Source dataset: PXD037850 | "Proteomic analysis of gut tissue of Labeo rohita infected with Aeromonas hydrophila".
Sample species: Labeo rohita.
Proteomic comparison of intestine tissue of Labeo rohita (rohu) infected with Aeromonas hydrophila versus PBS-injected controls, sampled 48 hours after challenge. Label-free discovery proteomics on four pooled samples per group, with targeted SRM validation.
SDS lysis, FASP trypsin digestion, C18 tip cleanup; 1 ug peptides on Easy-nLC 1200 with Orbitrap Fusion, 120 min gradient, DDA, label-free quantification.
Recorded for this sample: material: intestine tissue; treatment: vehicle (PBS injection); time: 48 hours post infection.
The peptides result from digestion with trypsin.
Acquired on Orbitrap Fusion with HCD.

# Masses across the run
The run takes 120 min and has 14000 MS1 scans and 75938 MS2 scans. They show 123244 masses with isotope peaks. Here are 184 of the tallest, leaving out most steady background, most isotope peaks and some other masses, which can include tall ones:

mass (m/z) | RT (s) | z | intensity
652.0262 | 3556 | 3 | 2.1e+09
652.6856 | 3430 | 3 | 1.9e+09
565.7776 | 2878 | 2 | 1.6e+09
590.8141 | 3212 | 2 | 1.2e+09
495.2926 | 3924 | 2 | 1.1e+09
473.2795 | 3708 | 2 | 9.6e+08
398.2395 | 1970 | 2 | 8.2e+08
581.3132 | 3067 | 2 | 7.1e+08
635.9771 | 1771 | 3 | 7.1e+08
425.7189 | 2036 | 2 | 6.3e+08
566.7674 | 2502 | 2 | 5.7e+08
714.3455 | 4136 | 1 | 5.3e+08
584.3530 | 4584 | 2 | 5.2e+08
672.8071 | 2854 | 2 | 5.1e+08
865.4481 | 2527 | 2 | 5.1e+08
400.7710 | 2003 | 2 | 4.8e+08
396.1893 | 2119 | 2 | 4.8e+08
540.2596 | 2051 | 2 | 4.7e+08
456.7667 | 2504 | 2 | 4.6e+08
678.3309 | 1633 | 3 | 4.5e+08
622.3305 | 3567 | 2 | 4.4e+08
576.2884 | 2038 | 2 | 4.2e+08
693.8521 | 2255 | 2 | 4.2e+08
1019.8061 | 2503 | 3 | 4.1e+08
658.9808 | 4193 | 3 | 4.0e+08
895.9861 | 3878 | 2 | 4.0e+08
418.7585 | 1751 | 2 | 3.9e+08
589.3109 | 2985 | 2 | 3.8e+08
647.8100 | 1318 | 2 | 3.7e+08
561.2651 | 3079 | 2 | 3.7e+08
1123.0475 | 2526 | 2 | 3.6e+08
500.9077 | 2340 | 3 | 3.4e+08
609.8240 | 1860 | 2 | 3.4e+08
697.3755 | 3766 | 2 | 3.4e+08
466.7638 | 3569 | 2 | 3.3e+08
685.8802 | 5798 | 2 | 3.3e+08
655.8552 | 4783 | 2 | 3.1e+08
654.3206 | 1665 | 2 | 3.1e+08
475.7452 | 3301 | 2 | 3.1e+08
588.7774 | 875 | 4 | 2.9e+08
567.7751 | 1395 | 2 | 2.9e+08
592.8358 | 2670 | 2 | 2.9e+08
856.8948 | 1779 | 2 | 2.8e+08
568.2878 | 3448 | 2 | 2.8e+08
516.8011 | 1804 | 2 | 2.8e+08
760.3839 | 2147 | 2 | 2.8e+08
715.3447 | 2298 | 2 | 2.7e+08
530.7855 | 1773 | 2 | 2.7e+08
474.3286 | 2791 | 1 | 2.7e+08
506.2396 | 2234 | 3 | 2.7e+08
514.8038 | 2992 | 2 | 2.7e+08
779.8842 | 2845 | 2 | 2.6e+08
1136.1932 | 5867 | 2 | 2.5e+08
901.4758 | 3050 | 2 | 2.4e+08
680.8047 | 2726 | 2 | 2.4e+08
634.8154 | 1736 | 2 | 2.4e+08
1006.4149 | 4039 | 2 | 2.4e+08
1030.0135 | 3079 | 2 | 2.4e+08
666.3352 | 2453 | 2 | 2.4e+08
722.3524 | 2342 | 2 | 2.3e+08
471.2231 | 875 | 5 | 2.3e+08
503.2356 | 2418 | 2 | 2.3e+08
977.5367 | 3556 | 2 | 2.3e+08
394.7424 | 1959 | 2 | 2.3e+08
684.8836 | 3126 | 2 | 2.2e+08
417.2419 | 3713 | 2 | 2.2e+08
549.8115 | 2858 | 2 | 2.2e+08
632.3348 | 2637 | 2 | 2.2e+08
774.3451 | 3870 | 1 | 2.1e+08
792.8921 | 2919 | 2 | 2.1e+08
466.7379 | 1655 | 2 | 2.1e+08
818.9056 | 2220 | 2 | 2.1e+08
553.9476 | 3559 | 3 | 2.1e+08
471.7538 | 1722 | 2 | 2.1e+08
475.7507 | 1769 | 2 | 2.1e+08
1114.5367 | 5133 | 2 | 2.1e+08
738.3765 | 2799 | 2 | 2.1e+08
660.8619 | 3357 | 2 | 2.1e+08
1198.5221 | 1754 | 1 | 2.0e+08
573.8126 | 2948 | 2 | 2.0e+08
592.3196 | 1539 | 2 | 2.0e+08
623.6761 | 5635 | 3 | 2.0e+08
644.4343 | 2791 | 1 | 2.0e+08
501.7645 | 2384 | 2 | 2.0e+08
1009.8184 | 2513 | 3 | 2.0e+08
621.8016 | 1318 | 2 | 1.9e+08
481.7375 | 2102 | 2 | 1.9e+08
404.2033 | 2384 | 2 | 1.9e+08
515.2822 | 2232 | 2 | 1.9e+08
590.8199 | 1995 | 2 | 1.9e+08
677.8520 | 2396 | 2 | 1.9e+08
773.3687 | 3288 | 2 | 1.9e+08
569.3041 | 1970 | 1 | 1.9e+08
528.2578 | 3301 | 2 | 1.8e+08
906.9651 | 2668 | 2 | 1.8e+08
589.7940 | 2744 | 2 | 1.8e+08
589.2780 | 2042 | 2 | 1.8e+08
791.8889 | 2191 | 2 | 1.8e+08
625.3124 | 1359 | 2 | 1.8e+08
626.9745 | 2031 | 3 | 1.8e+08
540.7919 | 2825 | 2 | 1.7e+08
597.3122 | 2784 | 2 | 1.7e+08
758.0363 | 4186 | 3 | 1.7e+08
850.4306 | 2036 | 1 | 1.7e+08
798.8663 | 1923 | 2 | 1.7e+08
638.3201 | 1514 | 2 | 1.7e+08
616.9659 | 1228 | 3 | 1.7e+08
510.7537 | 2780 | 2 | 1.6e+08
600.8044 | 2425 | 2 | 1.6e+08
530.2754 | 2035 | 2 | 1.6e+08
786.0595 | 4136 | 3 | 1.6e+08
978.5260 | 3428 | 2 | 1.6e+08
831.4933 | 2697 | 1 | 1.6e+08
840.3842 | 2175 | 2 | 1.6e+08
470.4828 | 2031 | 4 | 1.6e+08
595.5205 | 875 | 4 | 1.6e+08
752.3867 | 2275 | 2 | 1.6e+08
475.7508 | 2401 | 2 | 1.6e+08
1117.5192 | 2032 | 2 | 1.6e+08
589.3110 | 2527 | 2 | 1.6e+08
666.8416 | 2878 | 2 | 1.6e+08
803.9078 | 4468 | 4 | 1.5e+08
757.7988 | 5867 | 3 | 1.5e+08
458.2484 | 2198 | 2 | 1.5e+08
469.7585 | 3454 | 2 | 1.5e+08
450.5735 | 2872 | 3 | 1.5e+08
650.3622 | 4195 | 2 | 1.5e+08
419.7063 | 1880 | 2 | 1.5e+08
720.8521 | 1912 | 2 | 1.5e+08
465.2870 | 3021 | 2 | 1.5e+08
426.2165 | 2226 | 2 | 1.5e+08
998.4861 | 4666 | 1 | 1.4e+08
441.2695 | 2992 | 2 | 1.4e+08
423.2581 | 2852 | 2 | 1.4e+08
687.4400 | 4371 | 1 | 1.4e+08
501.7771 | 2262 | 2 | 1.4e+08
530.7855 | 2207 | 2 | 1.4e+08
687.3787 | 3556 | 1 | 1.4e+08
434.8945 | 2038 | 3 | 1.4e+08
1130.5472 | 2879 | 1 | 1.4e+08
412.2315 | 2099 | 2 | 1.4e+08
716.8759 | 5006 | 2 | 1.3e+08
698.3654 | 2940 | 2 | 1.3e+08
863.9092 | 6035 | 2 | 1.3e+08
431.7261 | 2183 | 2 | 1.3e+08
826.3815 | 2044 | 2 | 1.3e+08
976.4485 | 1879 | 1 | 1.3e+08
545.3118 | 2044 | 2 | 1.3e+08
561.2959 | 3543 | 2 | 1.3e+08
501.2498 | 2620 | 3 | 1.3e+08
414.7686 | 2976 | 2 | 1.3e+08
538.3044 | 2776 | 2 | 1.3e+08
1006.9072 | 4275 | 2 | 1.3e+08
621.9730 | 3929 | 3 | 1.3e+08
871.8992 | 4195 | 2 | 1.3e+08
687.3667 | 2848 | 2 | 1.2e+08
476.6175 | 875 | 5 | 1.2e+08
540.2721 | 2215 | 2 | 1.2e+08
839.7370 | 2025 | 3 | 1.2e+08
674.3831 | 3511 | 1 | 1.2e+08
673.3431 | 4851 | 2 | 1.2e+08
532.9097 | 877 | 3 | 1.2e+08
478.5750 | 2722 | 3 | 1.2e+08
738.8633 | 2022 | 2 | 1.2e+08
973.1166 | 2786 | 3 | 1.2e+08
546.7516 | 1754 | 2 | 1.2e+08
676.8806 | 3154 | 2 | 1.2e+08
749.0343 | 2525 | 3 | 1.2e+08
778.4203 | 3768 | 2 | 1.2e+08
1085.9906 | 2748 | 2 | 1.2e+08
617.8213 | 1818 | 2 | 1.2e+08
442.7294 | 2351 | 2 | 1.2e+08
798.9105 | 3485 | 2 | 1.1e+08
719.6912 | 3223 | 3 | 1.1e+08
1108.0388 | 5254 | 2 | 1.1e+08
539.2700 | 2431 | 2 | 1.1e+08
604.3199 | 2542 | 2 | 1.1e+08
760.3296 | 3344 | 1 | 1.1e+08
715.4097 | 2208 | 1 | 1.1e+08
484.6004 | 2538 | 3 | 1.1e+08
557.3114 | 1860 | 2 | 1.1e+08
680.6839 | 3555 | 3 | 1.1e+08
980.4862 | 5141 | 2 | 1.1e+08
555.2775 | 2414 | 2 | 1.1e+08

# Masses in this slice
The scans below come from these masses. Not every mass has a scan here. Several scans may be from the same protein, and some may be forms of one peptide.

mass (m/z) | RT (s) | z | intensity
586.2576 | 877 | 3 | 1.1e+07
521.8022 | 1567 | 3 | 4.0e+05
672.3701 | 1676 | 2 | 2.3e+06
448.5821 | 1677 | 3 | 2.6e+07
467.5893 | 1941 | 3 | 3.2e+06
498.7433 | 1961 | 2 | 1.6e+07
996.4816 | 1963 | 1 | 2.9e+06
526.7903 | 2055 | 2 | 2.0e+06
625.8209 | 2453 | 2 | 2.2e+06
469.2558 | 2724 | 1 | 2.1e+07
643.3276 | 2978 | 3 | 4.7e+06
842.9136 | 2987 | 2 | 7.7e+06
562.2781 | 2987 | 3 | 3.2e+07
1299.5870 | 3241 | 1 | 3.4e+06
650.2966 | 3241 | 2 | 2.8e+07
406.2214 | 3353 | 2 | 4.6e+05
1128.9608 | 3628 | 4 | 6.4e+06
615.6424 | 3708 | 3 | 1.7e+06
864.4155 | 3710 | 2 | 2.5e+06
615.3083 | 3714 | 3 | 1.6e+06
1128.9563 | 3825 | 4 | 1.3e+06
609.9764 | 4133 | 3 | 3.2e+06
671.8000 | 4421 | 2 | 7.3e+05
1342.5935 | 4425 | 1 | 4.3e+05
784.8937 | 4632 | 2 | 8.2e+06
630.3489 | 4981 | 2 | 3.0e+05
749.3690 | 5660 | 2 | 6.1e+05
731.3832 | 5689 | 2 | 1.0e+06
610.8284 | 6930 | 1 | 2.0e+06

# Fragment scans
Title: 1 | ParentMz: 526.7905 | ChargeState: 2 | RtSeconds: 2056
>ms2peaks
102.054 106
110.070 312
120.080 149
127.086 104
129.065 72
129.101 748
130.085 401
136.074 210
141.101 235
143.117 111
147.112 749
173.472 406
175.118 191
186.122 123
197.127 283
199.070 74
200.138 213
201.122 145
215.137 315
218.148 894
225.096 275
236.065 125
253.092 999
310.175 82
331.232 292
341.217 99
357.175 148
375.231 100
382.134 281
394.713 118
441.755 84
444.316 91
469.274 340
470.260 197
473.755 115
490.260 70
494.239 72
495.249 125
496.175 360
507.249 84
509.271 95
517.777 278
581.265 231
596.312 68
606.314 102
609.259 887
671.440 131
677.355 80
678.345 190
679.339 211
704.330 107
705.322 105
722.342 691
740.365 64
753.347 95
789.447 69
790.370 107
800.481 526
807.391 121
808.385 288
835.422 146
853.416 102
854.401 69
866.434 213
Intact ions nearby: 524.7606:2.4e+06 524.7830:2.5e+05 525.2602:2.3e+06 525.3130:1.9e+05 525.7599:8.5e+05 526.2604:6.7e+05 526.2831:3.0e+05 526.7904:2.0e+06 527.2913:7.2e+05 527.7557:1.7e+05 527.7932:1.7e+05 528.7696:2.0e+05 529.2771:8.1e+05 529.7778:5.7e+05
Putative peptide: DHENIIIAK, 0.99
Source protein: Protein disulfide-isomerase (H4Q32_005533, A0ABQ8N100)
Peak annotations:
ion	m/z
imm(E)	102.054
imm(H)	110.070
y1-H2O	129.101
y1-NH3	130.085
y1	147.112
y2-H2O	200.138
y2-NH3	201.122
y2	218.148
a2	225.096
b2	253.092
y3	331.232
int NII	341.217
int ENI	357.175
b3	382.134
y4	444.316
y8++	469.274
int ENII	470.260
b4	496.175
parent-H2O++	517.777
a5	581.265
b5	609.259
y6	671.440
b6-H2O	704.330
b6-NH3	705.322
b6	722.342
y7	800.481
b7	835.422

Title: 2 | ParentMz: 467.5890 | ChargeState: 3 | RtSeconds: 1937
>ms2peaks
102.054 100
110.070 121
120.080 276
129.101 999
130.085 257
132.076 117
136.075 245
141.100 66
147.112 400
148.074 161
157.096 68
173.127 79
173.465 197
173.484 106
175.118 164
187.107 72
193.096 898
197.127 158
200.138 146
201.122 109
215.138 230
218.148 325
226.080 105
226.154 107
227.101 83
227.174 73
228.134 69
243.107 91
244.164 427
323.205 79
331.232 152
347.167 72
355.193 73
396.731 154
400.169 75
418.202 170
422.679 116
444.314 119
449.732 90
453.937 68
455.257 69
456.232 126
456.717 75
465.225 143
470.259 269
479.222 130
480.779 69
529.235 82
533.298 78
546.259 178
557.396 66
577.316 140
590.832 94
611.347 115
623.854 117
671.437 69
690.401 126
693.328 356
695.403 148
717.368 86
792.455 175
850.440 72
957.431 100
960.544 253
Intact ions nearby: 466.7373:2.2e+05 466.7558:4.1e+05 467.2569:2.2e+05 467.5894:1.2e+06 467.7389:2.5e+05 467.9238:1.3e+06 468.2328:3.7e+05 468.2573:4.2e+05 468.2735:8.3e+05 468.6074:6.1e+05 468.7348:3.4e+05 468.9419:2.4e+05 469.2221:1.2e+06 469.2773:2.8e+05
Compared with scan 1, this peptide measures about 348.18 Da heavier. Shared peaks include that scan's y1, y2, y3, y4 and y6. Moved by the same mass: scan 1's b5 to 957.431 (b7 here).
Putative peptide: [Carbamidomethyl]-YKDHENIIIAK, 0.70 / YKDH[Carbamidomethyl]ENIIIAK, 0.10
Source protein: Protein disulfide-isomerase (H4Q32_005533, A0ABQ8N100), if the peptide is right
Peak annotations, assuming the first:
ion	m/z
imm(E)	102.054
imm(H)	110.070
y1-H2O	129.101
y1-NH3	130.085
imm(Y)	136.075
y1	147.112
a1	193.096
y2-H2O	200.138
y2-NH3	201.122
y2	218.148
y3	331.232
b6++	422.679
y4	444.314
int ENII	470.259
b7++	479.222
y5	557.396
y10++	590.832
y6	671.437
b7	957.431

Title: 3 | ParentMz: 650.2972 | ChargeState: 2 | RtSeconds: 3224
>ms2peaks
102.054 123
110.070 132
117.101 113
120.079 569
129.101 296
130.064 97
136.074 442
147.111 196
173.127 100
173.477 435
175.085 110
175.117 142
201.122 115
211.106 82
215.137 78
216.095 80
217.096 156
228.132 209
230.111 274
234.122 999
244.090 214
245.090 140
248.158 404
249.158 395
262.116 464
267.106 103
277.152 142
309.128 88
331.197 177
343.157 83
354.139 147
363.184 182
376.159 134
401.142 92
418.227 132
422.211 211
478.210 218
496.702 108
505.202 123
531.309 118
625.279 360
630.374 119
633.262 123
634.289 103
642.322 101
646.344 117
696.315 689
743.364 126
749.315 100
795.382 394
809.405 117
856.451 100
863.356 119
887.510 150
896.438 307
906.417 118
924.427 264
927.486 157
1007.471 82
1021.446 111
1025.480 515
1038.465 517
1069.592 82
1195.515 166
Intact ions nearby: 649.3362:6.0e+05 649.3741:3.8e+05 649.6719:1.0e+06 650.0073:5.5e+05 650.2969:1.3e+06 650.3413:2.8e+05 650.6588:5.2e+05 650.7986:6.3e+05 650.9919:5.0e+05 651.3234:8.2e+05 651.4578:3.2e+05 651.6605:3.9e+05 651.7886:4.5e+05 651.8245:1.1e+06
Putative peptide: NFNEVAFDDTK, 0.99
Source protein: Protein disulfide-isomerase (H4Q32_005533, A0ABQ8N100)
Peak annotations:
ion	m/z
imm(E)	102.054
imm(F)	120.079
y1-H2O	129.101
y1	147.111
int NE-CO	216.095
a2	234.122
int NE	244.090
b2-NH3	245.090
y2	248.158
b2	262.116
int NEV	343.157
y3	363.184
b3	376.159
y4	478.210
b4	505.202
y5	625.279
y6	696.315
y7	795.382
y8-H2O	906.417
y8	924.427
y9-NH3	1021.446
y9	1038.465

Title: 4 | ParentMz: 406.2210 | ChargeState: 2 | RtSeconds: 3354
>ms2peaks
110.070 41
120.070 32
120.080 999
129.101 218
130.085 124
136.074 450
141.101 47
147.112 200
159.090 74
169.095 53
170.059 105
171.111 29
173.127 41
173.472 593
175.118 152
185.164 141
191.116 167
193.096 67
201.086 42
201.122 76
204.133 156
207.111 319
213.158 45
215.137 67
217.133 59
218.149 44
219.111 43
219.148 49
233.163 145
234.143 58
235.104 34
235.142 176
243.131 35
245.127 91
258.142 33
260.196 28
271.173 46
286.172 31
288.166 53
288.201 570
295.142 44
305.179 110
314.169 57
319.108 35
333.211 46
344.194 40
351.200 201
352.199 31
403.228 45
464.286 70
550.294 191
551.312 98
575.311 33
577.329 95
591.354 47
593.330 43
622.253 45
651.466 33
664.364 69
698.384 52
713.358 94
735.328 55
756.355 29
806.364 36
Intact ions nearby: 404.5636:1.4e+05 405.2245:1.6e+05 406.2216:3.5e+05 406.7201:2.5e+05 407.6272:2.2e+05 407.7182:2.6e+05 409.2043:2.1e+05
Putative peptide: FAEIFGK, 0.99
Source protein: Bcl-2-like protein 1 (ROHU_022950, A0A498MVN6)
Peak annotations:
ion	m/z
imm(F)	120.080
y1-H2O	129.101
y1-NH3	130.085
y1	147.112
a2	191.116
y2	204.133
b2	219.111
int AEI	314.169
y3	351.200
y4	464.286
y5-H2O	575.311
y5	593.330
y6	664.364

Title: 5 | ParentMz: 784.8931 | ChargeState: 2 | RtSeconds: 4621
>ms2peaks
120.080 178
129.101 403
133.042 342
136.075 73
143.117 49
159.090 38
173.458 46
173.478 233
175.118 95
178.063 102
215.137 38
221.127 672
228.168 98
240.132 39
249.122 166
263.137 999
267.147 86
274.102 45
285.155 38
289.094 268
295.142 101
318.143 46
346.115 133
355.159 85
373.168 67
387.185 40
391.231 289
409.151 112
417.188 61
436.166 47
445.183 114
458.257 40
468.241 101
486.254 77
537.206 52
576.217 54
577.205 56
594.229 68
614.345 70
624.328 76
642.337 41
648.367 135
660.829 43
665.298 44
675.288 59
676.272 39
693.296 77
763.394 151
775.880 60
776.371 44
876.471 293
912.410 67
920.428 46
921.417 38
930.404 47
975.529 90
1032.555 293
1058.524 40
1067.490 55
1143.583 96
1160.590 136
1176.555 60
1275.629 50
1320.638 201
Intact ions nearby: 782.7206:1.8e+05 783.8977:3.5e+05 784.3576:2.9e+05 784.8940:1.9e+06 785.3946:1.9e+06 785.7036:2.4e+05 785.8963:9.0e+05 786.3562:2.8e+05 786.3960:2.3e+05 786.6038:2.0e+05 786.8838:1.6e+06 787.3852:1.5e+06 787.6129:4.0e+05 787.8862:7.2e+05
Putative peptide: TFC[Carbamidomethyl]QGVLDGTVKPF, 0.99
Source protein: Protein disulfide-isomerase (H4Q32_005533, A0ABQ8N100)
Peak annotations:
ion	m/z
imm(F)	120.080
imm(C(cam))	133.042
a2	221.127
int VK	228.168
b2	249.122
y2	263.137
int DGT	274.102
int QGV	285.155
int C[Carbamidomethyl]Q	289.094
int C[Carbamidomethyl]QG	346.115
int DGTV	373.168
int LDGT	387.185
y3	391.231
b3	409.151
int C[Carbamidomethyl]QGV	445.183
b4	537.206
b5-H2O	576.217
b5-NH3	577.205
b5	594.229
y6	648.367
y12++	660.829
a6	665.298
b6-H2O	675.288
b6-NH3	676.272
b6	693.296
y7	763.394
parent-H2O++	775.880
parent-NH3++	776.371
y8	876.471
b8	921.417
y10	1032.555
y11-NH3	1143.583
y12	1320.638

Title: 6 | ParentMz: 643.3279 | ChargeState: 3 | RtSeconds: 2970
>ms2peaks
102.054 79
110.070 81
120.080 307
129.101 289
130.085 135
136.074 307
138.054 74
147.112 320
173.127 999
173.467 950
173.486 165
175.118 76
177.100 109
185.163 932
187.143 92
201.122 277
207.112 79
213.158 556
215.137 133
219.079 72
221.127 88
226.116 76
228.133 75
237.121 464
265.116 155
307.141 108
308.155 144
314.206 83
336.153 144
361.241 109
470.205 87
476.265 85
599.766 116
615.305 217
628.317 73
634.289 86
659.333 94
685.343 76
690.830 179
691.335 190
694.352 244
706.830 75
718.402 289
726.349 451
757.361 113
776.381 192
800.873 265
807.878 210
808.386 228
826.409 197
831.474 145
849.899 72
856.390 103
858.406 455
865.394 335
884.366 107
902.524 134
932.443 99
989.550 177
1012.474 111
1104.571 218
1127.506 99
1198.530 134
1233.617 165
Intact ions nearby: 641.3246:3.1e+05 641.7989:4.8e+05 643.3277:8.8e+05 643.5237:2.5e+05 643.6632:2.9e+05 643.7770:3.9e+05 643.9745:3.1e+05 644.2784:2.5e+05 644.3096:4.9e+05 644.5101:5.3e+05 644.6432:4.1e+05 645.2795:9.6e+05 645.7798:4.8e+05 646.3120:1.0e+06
Putative peptide: VLTYAM[Oxidation]EDSAINKDTLK, 0.99
Source protein: Protein disulfide-isomerase (H4Q32_005533, A0ABQ8N100)
Peak annotations:
ion	m/z
imm(E)	102.054
y1-H2O	129.101
y1-NH3	130.085
imm(Y)	136.074
y1	147.112
a2	185.163
b2	213.158
b3	314.206
int TYA	336.153
y3	361.241
y4	476.265
y12++	690.830
y12++ isotope	691.335
y13-CH4SO++	694.352
y6	718.402
y13++	726.349
y14++	807.878
y14++ isotope	808.386
y15-CH4SO++	826.409
y7	831.474
y15-NH3++	849.899
y15++	858.406
y8	902.524
y9	989.550
y10	1104.571
y11	1233.617

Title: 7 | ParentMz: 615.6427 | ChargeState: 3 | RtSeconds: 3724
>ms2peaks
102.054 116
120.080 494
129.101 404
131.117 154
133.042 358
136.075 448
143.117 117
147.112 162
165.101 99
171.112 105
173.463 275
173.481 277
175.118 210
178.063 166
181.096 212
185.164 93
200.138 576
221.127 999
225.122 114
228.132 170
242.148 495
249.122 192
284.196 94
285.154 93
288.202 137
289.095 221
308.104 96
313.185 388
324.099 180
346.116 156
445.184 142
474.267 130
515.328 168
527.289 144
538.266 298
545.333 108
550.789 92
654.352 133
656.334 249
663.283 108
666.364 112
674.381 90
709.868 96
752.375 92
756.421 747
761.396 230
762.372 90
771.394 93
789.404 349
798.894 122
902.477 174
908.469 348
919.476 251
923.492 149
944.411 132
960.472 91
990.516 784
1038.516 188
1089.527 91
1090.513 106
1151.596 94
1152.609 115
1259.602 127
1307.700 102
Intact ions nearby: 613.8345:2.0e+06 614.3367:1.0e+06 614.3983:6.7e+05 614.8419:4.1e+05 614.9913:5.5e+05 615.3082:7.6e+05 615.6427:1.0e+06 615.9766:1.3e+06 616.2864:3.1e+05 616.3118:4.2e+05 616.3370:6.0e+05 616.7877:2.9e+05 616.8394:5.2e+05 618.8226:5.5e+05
Putative peptide: TFC[Carbamidomethyl]QGVLDGTVKPFM[Oxidation]K via the M+1 peak, 0.80 / TFC[Carbamidomethyl]QGVLDGTVKP[Oxidation]FMK via the M+1 peak, 0.20
Source protein: Protein disulfide-isomerase (H4Q32_005533, A0ABQ8N100)
Peak annotations, assuming the first:
ion	m/z
imm(F)	120.080
y1-H2O	129.101
imm(C(cam))	133.042
y1	147.112
a2	221.127
b2	249.122
int QGV	285.154
int C[Carbamidomethyl]QG	346.116
int C[Carbamidomethyl]QGV	445.184
y4-CH4SO	474.267
y4	538.266
y12++	654.352
y5	666.364
y13-NH3++	709.868
y14-H2O++	789.404
y8	923.492
y9	1038.516
y10	1151.596
y10 isotope	1152.609
y12	1307.700

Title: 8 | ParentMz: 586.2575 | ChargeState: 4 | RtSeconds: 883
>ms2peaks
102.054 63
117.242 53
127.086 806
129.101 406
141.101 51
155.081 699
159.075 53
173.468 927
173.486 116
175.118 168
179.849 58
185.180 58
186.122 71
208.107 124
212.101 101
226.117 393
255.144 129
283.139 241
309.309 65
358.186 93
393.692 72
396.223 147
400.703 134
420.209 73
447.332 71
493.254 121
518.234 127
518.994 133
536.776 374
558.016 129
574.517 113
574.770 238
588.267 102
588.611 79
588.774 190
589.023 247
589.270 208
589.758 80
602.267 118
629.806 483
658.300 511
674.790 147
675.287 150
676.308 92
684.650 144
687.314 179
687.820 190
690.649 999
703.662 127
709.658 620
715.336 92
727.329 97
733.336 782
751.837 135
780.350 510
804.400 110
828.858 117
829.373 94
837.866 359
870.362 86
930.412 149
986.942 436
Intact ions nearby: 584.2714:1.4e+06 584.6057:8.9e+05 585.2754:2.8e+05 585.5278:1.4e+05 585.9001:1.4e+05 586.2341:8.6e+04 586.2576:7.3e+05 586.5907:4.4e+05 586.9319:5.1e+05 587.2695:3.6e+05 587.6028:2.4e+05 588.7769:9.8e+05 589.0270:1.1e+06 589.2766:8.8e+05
Putative peptide: unassigned

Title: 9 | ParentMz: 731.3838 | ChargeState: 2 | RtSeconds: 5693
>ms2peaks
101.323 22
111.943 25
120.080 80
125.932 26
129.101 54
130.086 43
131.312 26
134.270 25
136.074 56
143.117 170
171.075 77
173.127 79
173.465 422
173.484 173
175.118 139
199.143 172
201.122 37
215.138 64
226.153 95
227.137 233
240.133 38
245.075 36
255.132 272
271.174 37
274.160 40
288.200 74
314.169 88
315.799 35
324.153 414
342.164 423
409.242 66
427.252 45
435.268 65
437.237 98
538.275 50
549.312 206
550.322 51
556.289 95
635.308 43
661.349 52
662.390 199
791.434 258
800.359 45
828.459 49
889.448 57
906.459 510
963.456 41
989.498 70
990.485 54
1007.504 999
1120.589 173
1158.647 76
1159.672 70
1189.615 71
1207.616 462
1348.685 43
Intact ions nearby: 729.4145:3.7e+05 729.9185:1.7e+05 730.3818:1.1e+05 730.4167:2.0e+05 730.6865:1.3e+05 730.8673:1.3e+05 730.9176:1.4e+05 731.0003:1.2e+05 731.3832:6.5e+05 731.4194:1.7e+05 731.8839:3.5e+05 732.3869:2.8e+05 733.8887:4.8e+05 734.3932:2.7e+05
Putative peptide: IEALQ[Deamidated]DEINFLR, 0.99
Source protein: Potassium voltage-gated channel subfamily H member 6-like protein (ROHU_015789, A0A498NMG8)
Peak annotations:
ion	m/z
imm(F)	120.080
y1	175.118
a2	215.138
y2-NH3	271.174
y2	288.200
b3	314.169
b4-H2O	409.242
b4	427.252
y3	435.268
y4	549.312
b5	556.289
y5	662.390
y6	791.434
b7	800.359
y7	906.459

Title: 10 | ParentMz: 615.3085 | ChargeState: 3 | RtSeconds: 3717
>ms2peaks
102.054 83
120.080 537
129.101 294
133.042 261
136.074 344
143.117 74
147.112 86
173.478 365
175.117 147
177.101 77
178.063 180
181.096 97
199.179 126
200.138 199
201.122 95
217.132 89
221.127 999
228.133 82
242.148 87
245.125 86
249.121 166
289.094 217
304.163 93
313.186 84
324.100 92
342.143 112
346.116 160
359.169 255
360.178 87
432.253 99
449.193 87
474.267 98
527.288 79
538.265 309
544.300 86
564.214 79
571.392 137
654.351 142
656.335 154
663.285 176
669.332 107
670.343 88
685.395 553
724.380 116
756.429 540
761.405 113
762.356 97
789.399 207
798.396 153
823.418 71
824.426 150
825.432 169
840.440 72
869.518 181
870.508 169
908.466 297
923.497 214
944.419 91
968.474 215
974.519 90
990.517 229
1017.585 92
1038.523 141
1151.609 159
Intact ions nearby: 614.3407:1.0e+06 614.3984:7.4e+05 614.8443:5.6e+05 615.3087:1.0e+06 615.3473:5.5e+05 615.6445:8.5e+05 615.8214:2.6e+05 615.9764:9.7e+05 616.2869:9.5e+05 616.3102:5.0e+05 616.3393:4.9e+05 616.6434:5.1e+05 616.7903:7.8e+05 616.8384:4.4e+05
Against scan 5, the neutral mass is about 275.13 Da heavier. Recurring here: that scan's b2. Moved by the same mass, divided by the ion's charge: scan 5's y2 to 538.265 (y4 here), y6 to 923.497 (y8 here), y7 to 1038.523 (y9 here), y8 to 1151.609 (y10 here), y12++ to 798.396 (y14++ here).
Putative peptide: TFC[Carbamidomethyl]QGVLDGTVKPFM[Oxidation]K, 0.90
Source protein: Protein disulfide-isomerase (H4Q32_005533, A0ABQ8N100)
Peak annotations:
ion	m/z
imm(F)	120.080
y1-H2O	129.101
imm(C(cam))	133.042
y1	147.112
a2	221.127
b2	249.121
int C[Carbamidomethyl]QG	346.116
y4-CH4SO	474.267
y4	538.265
y12++	654.351
y14++	798.396
y8	923.497
y9-CH4SO	974.519
y9	1038.523
y10	1151.609

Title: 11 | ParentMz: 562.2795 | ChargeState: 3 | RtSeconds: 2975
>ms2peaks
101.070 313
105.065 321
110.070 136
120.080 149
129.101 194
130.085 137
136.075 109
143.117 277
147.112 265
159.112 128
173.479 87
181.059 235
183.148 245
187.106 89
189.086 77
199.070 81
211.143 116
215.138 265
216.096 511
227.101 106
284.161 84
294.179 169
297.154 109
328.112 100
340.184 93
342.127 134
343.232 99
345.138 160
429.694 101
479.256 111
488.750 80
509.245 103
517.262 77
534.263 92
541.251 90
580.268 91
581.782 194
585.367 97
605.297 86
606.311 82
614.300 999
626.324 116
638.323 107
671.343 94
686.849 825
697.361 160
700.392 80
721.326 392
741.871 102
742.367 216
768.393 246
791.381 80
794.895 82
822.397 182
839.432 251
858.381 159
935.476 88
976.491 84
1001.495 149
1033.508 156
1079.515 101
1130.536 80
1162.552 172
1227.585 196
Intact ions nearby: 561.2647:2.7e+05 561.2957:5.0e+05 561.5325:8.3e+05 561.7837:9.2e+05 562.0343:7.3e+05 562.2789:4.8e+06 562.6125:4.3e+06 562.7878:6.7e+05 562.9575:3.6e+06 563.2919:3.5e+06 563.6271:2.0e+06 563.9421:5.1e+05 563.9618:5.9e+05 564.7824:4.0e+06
Putative peptide: SQEIPEDWDKNPVK, 0.99
Source protein: Protein disulfide-isomerase (H4Q32_005533, A0ABQ8N100)
Peak annotations:
ion	m/z
imm(Q)	101.070
y1-H2O	129.101
y1-NH3	130.085
y1	147.112
b2-NH3	199.070
b2	216.096
b3-NH3	328.112
int EIP	340.184
int PED	342.127
y3	343.232
b3	345.138
y5	585.367
y10-H2O++	605.297
y10++	614.300
y6	700.392
y8	1001.495
y9	1130.536
y10	1227.585

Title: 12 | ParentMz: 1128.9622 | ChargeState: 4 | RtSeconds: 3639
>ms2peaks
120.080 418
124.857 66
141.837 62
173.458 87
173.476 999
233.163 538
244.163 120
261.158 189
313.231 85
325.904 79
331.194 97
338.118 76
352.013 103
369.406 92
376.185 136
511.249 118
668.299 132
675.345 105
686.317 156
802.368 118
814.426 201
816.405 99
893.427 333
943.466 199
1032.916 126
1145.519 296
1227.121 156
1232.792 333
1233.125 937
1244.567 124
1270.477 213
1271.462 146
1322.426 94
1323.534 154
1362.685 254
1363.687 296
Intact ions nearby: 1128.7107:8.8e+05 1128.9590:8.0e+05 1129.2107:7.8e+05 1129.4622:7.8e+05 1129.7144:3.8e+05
Putative peptide: FLDNGGVLPQEESKDDDEDDDDDDDDETEVSDEPKEESPK via the M+1 peak, 0.85
Source protein: Protein disulfide-isomerase (H4Q32_005533, A0ABQ8N100)
Peak annotations:
ion	m/z
imm(F)	120.080
a2	233.163
y2	244.163
b2	261.158
y3	331.194
b3	376.185
b7-NH3	686.317
y14++	802.368
y7	814.426
b8	816.405
y8	943.466
y10	1145.519
y32+++	1232.792
y32+++ isotope	1233.125
y33+++	1270.477

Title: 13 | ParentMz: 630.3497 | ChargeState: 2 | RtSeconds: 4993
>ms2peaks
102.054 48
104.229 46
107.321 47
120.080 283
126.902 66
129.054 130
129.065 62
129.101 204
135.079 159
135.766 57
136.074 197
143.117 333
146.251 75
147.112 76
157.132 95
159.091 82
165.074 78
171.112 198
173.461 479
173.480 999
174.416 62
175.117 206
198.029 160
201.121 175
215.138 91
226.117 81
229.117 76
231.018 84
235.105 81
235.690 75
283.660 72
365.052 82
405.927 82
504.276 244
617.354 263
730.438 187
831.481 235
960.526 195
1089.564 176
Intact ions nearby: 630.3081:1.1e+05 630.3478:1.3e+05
Putative peptide: GLEETILSLER, 0.90
Source protein: Paralemmin-1 (ROHU_016512, A0A498NJP7)
Peak annotations:
ion	m/z
imm(E)	102.054
a2	143.117
b2	171.112
y1	175.117
y4	504.276
y5	617.354
y6	730.438
y7	831.481
y8	960.526
y9	1089.564

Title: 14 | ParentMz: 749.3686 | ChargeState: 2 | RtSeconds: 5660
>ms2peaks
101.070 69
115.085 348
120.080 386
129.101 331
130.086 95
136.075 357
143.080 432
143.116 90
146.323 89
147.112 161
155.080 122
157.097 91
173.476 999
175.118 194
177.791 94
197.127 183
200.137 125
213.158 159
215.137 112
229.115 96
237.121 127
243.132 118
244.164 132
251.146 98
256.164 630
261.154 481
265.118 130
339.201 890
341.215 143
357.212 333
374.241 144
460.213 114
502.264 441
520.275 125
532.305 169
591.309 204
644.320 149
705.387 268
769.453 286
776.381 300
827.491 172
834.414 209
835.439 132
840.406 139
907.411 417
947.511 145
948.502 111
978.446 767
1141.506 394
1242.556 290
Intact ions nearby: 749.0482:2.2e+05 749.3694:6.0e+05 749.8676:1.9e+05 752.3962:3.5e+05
Putative peptide: [Carbamyl]-VLTYAMEDSAINK, 0.90
Source protein: Protein disulfide-isomerase (H4Q32_005533, A0ABQ8N100)
Peak annotations:
ion	m/z
a1	115.085
y1-H2O	129.101
y1-NH3	130.086
imm(Y)	136.075
b1	143.080
y1	147.112
int LT-H2O	197.127
int LT	215.137
int TY-CO	237.121
b2	256.164
y2	261.154
int TY	265.118
b3-H2O	339.201
b3	357.212
y3	374.241
b4-H2O	502.264
b4	520.275
y5	532.305
b5	591.309
y7	776.381
y8	907.411
y9	978.446
y10	1141.506
y11	1242.556

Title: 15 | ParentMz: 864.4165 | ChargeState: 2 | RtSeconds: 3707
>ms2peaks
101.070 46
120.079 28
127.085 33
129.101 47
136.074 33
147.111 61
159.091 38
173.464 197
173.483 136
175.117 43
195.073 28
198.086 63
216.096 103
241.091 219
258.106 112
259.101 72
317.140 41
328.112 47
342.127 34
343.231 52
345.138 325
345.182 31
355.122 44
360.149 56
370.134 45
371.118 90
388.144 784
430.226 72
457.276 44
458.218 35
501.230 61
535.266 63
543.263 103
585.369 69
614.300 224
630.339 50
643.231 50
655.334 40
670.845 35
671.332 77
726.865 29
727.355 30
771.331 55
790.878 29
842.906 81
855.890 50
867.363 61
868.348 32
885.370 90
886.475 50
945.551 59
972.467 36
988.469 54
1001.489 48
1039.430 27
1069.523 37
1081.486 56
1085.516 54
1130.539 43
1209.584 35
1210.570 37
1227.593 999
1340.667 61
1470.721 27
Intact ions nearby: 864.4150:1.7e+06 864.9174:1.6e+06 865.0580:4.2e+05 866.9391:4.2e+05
Against scan 11, the neutral mass is about 43.00 Da heavier. The peaks in common include that scan's y1, y3, y5, y8, y9, y10 and y10++. Moved by the same mass: that scan's b2 to 259.101, b3 to 388.144.
Putative peptide: [Carbamyl]-SQEIPEDWDKNPVK, 0.90
Source protein: Protein disulfide-isomerase (H4Q32_005533, A0ABQ8N100)
Peak annotations:
ion	m/z
imm(Q)	101.070
y1-H2O	129.101
y1	147.111
imm(W)	159.091
b2-H2O	241.091
int QE	258.106
b2	259.101
int PED	342.127
y3	343.231
a3	360.149
b3-H2O	370.134
b3-NH3	371.118
b3	388.144
y4	457.276
b4	501.230
y5	585.369
y10++	614.300
int PEDWD	643.231
y11++	670.845
int PEDWDK	771.331
y13-NH3++	790.878
parent-NH3++	855.890
y7	886.475
y8	1001.489
y9	1130.539
y10-H2O	1209.584
y10-NH3	1210.570
y10	1227.593
y11	1340.667

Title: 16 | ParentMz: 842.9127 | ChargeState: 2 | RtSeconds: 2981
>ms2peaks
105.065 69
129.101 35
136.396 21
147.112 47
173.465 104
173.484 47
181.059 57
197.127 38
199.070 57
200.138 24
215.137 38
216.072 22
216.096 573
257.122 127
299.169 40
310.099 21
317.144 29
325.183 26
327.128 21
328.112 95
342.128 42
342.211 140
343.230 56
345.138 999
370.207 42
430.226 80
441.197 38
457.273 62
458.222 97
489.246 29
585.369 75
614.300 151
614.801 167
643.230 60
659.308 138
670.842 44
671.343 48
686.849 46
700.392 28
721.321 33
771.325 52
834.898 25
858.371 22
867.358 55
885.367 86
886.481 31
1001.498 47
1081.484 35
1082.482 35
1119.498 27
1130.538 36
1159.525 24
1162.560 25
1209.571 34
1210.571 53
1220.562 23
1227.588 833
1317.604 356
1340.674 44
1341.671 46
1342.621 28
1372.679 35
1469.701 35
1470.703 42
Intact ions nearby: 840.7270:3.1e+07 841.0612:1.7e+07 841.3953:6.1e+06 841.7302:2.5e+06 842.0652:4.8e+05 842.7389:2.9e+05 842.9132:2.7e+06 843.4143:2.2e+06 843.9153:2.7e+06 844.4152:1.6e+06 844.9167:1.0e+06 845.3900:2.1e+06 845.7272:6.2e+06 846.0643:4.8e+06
The same neutral mass as scan 11, at another charge and at about the same time. Shared peaks include that scan's y1, y3, y5, y6, y8, y9, y10 and y10++.
Putative peptide: SQEIPEDWDKNPVK, 0.99
Source protein: Protein disulfide-isomerase (H4Q32_005533, A0ABQ8N100)
Peak annotations:
ion	m/z
y1-H2O	129.101
y1	147.112
int PV	197.127
b2-NH3	199.070
b2	216.096
a3	317.144
b3-H2O	327.128
b3-NH3	328.112
int PED	342.128
y3	343.230
b3	345.138
a4	430.226
b4-NH3	441.197
y4	457.273
b4	458.222
y5	585.369
y10++	614.300
y10++ isotope	614.801
int PEDWD	643.230
y11++	670.842
y11++ isotope	671.343
y6	700.392
int PEDWDK	771.325
y8	1001.498
y9	1130.538
y10-H2O	1209.571
y10-NH3	1210.571
y10	1227.588
y11	1340.674
y11 isotope	1341.671
y12	1469.701
y12 isotope	1470.703

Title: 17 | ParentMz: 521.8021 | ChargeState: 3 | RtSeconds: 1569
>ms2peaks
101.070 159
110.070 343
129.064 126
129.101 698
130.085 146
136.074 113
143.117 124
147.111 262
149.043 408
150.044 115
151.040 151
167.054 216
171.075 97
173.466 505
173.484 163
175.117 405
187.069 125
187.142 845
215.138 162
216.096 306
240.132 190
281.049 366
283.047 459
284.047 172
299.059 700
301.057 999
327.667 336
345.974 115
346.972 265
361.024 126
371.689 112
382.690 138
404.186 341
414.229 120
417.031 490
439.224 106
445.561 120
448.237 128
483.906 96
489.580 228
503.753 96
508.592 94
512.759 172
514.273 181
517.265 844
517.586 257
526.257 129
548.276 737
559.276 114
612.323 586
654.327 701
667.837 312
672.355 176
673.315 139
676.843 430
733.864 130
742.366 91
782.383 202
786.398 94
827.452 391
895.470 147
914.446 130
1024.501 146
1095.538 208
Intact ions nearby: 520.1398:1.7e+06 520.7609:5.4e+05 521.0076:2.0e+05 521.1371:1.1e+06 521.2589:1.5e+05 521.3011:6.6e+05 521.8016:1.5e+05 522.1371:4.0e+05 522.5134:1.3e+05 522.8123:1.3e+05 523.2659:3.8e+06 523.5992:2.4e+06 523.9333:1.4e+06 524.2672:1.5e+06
Putative peptide: no reliable match

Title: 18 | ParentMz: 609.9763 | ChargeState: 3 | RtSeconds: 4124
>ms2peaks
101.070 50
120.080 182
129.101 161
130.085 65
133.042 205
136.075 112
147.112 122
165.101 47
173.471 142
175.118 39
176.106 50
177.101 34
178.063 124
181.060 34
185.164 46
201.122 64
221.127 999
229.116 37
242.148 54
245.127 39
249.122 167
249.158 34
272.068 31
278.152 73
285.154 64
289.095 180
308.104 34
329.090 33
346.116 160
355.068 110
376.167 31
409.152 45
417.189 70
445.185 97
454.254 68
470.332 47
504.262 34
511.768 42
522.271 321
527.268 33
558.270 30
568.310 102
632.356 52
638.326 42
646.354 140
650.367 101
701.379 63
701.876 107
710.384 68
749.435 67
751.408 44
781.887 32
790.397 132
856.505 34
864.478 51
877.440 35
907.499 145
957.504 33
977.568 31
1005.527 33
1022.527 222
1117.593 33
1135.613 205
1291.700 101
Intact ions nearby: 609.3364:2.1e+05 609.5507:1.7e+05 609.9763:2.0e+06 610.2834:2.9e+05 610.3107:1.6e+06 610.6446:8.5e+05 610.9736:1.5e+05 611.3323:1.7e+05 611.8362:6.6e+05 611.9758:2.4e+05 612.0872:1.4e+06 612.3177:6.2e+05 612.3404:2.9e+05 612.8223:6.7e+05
Relative to scan 10, this peptide measures about 16.00 Da lighter. Shared peaks include scan 10's b2 and y1. Moved by the same mass, divided by the ion's charge: scan 10's y4 to 522.271, y8 to 907.499, y9 to 1022.527, y10 to 1135.613, y12++ to 646.354.
Putative peptide: TFC[Carbamidomethyl]QGVLDGTVKPFMK, 0.99
Source protein: Protein disulfide-isomerase (H4Q32_005533, A0ABQ8N100)
Peak annotations:
ion	m/z
imm(Q)	101.070
imm(F)	120.080
y1-H2O	129.101
y1-NH3	130.085
imm(C(cam))	133.042
y1	147.112
int TV	201.122
a2	221.127
int LD	229.116
int PF	245.127
b2	249.122
y2	278.152
int QGV	285.154
int C[Carbamidomethyl]Q	289.095
int FC[Carbamidomethyl]	308.104
int C[Carbamidomethyl]QG	346.116
int PFM	376.167
b3	409.152
int C[Carbamidomethyl]QGV	445.185
y8++	454.254
y4-H2O	504.262
y9++	511.768
y4	522.271
y14+++	527.268
y10++	568.310
y12++	646.354
y5	650.367
y13-H2O++	701.379
y13-NH3++	701.876
y13++	710.384
y6	749.435
y14-NH3++	781.887
y14++	790.397
y8	907.499
y9	1022.527
y10-H2O	1117.593
y10	1135.613
y12	1291.700

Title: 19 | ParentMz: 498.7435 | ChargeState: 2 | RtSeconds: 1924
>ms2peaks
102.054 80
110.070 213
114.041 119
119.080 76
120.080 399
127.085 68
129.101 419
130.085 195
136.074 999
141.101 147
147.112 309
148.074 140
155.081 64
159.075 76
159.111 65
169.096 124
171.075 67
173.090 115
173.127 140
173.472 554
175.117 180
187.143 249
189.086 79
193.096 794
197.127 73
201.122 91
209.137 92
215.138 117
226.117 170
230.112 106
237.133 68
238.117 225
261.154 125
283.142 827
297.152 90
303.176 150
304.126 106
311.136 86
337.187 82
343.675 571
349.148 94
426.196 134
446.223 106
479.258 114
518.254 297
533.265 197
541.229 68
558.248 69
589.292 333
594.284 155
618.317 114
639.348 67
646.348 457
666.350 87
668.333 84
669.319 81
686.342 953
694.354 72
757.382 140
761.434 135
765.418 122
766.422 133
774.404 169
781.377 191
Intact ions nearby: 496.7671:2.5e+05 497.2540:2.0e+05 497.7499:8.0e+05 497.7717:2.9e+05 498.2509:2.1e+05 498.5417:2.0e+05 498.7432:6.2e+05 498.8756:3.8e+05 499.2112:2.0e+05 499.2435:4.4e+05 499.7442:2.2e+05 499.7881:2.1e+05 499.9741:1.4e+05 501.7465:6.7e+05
Putative peptide: YFPAGAENK, 0.99
Source protein: Protein disulfide-isomerase (H4Q32_005533, A0ABQ8N100)
Peak annotations:
ion	m/z
imm(E)	102.054
imm(F)	120.080
y1-H2O	129.101
y1-NH3	130.085
imm(Y)	136.074
int PA-CO	141.101
y1	147.112
int PA	169.096
int PAG	226.117
y2	261.154
a2	283.142
int PAGA	297.152
b2	311.136
y7++	343.675
int PAGAE	426.196
y5	518.254
y6	589.292
y7-H2O	668.333
y7-NH3	669.319
y7	686.342

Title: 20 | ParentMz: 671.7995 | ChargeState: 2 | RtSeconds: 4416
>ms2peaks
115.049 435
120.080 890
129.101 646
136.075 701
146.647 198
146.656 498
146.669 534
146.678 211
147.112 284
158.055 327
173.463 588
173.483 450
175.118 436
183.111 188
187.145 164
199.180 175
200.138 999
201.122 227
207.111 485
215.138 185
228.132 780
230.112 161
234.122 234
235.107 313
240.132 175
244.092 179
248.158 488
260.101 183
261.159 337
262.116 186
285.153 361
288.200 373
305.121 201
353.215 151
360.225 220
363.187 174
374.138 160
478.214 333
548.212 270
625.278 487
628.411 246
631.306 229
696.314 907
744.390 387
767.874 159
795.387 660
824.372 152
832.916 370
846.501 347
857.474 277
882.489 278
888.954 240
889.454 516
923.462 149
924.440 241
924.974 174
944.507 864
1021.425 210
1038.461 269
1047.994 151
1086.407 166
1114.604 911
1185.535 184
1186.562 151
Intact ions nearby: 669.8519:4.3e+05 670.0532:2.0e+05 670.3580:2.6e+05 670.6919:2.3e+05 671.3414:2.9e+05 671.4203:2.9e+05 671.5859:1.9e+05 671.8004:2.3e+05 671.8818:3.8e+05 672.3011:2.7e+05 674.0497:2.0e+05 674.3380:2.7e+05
Against scan 3, this peptide measures about 43.00 Da heavier. Shared peaks include scan 3's y1, y2, y3, y4, y5, y6, y7 and y9. Shifted by that mass: scan 3's b2 to 305.121, b4 to 548.212.
Putative peptide: [Carbamyl]-NFNEVAFDDTK, 0.90
Source protein: Protein disulfide-isomerase (H4Q32_005533, A0ABQ8N100)
Peak annotations:
ion	m/z
imm(F)	120.080
y1-H2O	129.101
y1	147.112
b1	158.055
y2	248.158
b2	305.121
y3	363.187
y4	478.214
b4	548.212
y5	625.278
y6	696.314
y7	795.387
y9-NH3	1021.425
y9	1038.461
y10	1185.535

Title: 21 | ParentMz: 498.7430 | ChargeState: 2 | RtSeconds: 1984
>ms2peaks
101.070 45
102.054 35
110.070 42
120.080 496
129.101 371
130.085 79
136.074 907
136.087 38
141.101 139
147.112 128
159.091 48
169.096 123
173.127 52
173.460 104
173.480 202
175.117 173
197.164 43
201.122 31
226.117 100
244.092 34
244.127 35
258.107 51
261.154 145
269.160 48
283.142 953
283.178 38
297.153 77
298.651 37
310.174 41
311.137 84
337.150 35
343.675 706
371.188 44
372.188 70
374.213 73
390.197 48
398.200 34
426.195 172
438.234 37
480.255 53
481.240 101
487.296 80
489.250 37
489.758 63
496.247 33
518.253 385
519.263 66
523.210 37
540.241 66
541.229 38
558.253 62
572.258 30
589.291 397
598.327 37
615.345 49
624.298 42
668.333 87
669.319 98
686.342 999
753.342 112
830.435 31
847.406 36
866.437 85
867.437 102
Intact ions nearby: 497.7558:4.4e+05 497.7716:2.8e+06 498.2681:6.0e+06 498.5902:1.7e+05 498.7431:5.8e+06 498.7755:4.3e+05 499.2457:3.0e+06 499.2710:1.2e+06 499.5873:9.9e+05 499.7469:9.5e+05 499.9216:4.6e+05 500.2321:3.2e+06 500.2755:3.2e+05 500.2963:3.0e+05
Same precursor as scan 19. The peaks in common include that scan's b2, y1, y2, y5, y6, y7 and y7++.
Putative peptide: YFPAGAENK, 0.99
Source protein: Protein disulfide-isomerase (H4Q32_005533, A0ABQ8N100)
Peak annotations:
ion	m/z
imm(E)	102.054
imm(F)	120.080
y1-H2O	129.101
y1-NH3	130.085
imm(Y)	136.074
int PA-CO	141.101
y1	147.112
int PA	169.096
int PAG	226.117
int EN	244.092
y2-NH3	244.127
int GAE	258.107
y2	261.154
a2	283.142
int PAGA	297.153
b2	311.137
y7++	343.675
y3-H2O	372.188
y3	390.197
int PAGAE	426.195
y5	518.253
int PAGAEN	540.241
y6-NH3	572.258
y6	589.291
y7-H2O	668.333
y7-NH3	669.319
y7	686.342

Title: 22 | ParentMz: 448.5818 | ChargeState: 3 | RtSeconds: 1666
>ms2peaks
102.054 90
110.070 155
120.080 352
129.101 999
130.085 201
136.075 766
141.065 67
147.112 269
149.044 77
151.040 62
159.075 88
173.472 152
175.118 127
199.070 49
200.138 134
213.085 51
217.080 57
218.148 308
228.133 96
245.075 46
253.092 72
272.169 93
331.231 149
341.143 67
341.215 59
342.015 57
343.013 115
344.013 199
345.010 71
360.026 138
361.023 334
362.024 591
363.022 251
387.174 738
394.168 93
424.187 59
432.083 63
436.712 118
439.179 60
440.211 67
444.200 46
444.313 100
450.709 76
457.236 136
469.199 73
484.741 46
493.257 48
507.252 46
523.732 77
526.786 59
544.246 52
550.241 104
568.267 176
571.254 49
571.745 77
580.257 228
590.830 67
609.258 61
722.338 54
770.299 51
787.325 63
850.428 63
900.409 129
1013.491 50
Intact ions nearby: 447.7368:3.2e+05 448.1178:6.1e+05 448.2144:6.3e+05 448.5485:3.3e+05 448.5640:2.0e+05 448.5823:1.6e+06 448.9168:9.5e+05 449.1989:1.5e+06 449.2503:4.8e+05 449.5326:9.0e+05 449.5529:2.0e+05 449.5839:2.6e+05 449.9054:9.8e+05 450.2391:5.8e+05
Against scan 1, the neutral mass is about 291.16 Da heavier. Shared peaks include that scan's y1, y2, y3 and y4. Shifted by that mass: scan 1's b2 to 544.246 (b4 here), b4 to 787.325 (b6 here), b5 to 900.409 (b7 here), b6 to 1013.491 (b8 here).
Putative peptide: YKDHENIIIAK, 0.99
Source protein: Protein disulfide-isomerase (H4Q32_005533, A0ABQ8N100)
Peak annotations:
ion	m/z
imm(E)	102.054
imm(H)	110.070
y1-H2O	129.101
y1-NH3	130.085
imm(Y)	136.075
y1	147.112
y2-H2O	200.138
y2	218.148
y3	331.231
int NII	341.215
b6++	394.168
y4	444.313
b7++	450.709
b8++	507.252
y9++	526.786
b4	544.246
y10++	590.830
b6-NH3	770.299
b6	787.325
b7	900.409
b8	1013.491

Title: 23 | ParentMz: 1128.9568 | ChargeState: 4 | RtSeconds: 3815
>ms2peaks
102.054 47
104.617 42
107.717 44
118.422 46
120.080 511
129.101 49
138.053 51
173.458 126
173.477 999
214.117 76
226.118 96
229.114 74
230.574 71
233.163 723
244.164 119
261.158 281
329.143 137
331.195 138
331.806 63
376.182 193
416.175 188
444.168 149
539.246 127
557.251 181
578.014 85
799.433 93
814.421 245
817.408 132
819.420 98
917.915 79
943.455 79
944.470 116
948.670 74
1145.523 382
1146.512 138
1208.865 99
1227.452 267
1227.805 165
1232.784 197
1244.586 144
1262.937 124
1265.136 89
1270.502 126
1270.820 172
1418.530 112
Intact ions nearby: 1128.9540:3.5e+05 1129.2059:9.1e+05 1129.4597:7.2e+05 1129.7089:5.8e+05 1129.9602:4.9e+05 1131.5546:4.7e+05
Putative peptide: FLDN[Deamidated]GGVLPQEESKDDDEDDDDDDDDETEVSDEPKEESPK, 0.90
Source protein: Protein disulfide-isomerase (H4Q32_005533, A0ABQ8N100)
Peak annotations:
ion	m/z
imm(E)	102.054
imm(F)	120.080
y1-H2O	129.101
int GGV	214.117
int PQ	226.118
a2	233.163
y2	244.164
b2	261.158
int N[Deamidated]GGV	329.143
y3	331.195
b3	376.182
y7	814.421
b8	817.408
y8	943.455
y10	1145.523
y32+++	1232.784
y11	1244.586
y33+++	1270.502

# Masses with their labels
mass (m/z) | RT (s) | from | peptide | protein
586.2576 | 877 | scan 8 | not assigned | -
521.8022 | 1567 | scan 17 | not assigned | -
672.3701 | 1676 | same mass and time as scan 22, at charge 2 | YKDHENIIIAK | Protein disulfide-isomerase (A0ABQ8N100)
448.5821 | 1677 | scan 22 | YKDHENIIIAK | Protein disulfide-isomerase (A0ABQ8N100)
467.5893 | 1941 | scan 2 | [Carbamidomethyl]-YKDHENIIIAK (uncertain) | Protein disulfide-isomerase (A0ABQ8N100), if the peptide is right
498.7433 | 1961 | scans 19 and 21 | YFPAGAENK | Protein disulfide-isomerase (A0ABQ8N100)
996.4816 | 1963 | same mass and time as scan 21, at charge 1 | YFPAGAENK | Protein disulfide-isomerase (A0ABQ8N100)
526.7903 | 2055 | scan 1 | DHENIIIAK | Protein disulfide-isomerase (A0ABQ8N100)
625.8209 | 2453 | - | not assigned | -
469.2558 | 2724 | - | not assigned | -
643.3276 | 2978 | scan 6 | VLTYAM[Oxidation]EDSAINKDTLK | Protein disulfide-isomerase (A0ABQ8N100)
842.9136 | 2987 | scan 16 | SQEIPEDWDKNPVK | Protein disulfide-isomerase (A0ABQ8N100)
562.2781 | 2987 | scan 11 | SQEIPEDWDKNPVK | Protein disulfide-isomerase (A0ABQ8N100)
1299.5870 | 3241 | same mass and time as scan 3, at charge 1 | NFNEVAFDDTK | Protein disulfide-isomerase (A0ABQ8N100)
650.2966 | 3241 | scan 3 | NFNEVAFDDTK | Protein disulfide-isomerase (A0ABQ8N100)
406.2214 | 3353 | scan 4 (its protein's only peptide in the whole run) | FAEIFGK | Bcl-2-like protein 1 (A0A498MVN6) (rests on one peptide)
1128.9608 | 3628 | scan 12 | FLDNGGVLPQEESKDDDEDDDDDDDDETEVSDEPKEESPK via the M+1 peak | Protein disulfide-isomerase (A0ABQ8N100)
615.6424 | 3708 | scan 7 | TFC[Carbamidomethyl]QGVLDGTVKPFM[Oxidation]K via the M+1 peak (site uncertain) | Protein disulfide-isomerase (A0ABQ8N100)
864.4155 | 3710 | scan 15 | [Carbamyl]-SQEIPEDWDKNPVK | Protein disulfide-isomerase (A0ABQ8N100)
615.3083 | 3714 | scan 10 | TFC[Carbamidomethyl]QGVLDGTVKPFM[Oxidation]K | Protein disulfide-isomerase (A0ABQ8N100)
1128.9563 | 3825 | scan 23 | FLDN[Deamidated]GGVLPQEESKDDDEDDDDDDDDETEVSDEPKEESPK | Protein disulfide-isomerase (A0ABQ8N100)
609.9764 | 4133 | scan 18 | TFC[Carbamidomethyl]QGVLDGTVKPFMK | Protein disulfide-isomerase (A0ABQ8N100)
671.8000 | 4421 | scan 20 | [Carbamyl]-NFNEVAFDDTK | Protein disulfide-isomerase (A0ABQ8N100)
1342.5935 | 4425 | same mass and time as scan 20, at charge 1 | [Carbamyl]-NFNEVAFDDTK | Protein disulfide-isomerase (A0ABQ8N100)
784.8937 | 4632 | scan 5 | TFC[Carbamidomethyl]QGVLDGTVKPF | Protein disulfide-isomerase (A0ABQ8N100)
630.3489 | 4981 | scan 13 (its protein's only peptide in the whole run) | GLEETILSLER | Paralemmin-1 (A0A498NJP7) (rests on one peptide)
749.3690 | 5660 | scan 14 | [Carbamyl]-VLTYAMEDSAINK | Protein disulfide-isomerase (A0ABQ8N100)
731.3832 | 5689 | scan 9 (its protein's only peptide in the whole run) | IEALQ[Deamidated]DEINFLR | Potassium voltage-gated channel subfamily H member 6-like protein (A0A498NMG8) (rests on one peptide)
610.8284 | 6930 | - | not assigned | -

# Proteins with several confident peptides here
- Scans 1, 3, 5, 6, 7, 10, 11, 12, 14, 15, 16, 18, 19, 20, 21, 22 and 23: 10 peptides of Protein disulfide-isomerase (H4Q32_005533, A0ABQ8N100). These scans cover residues 367-413, 419-429, 457-467, 488-496 and 538-577 of its 587 residues. Scan 2 may belong here too.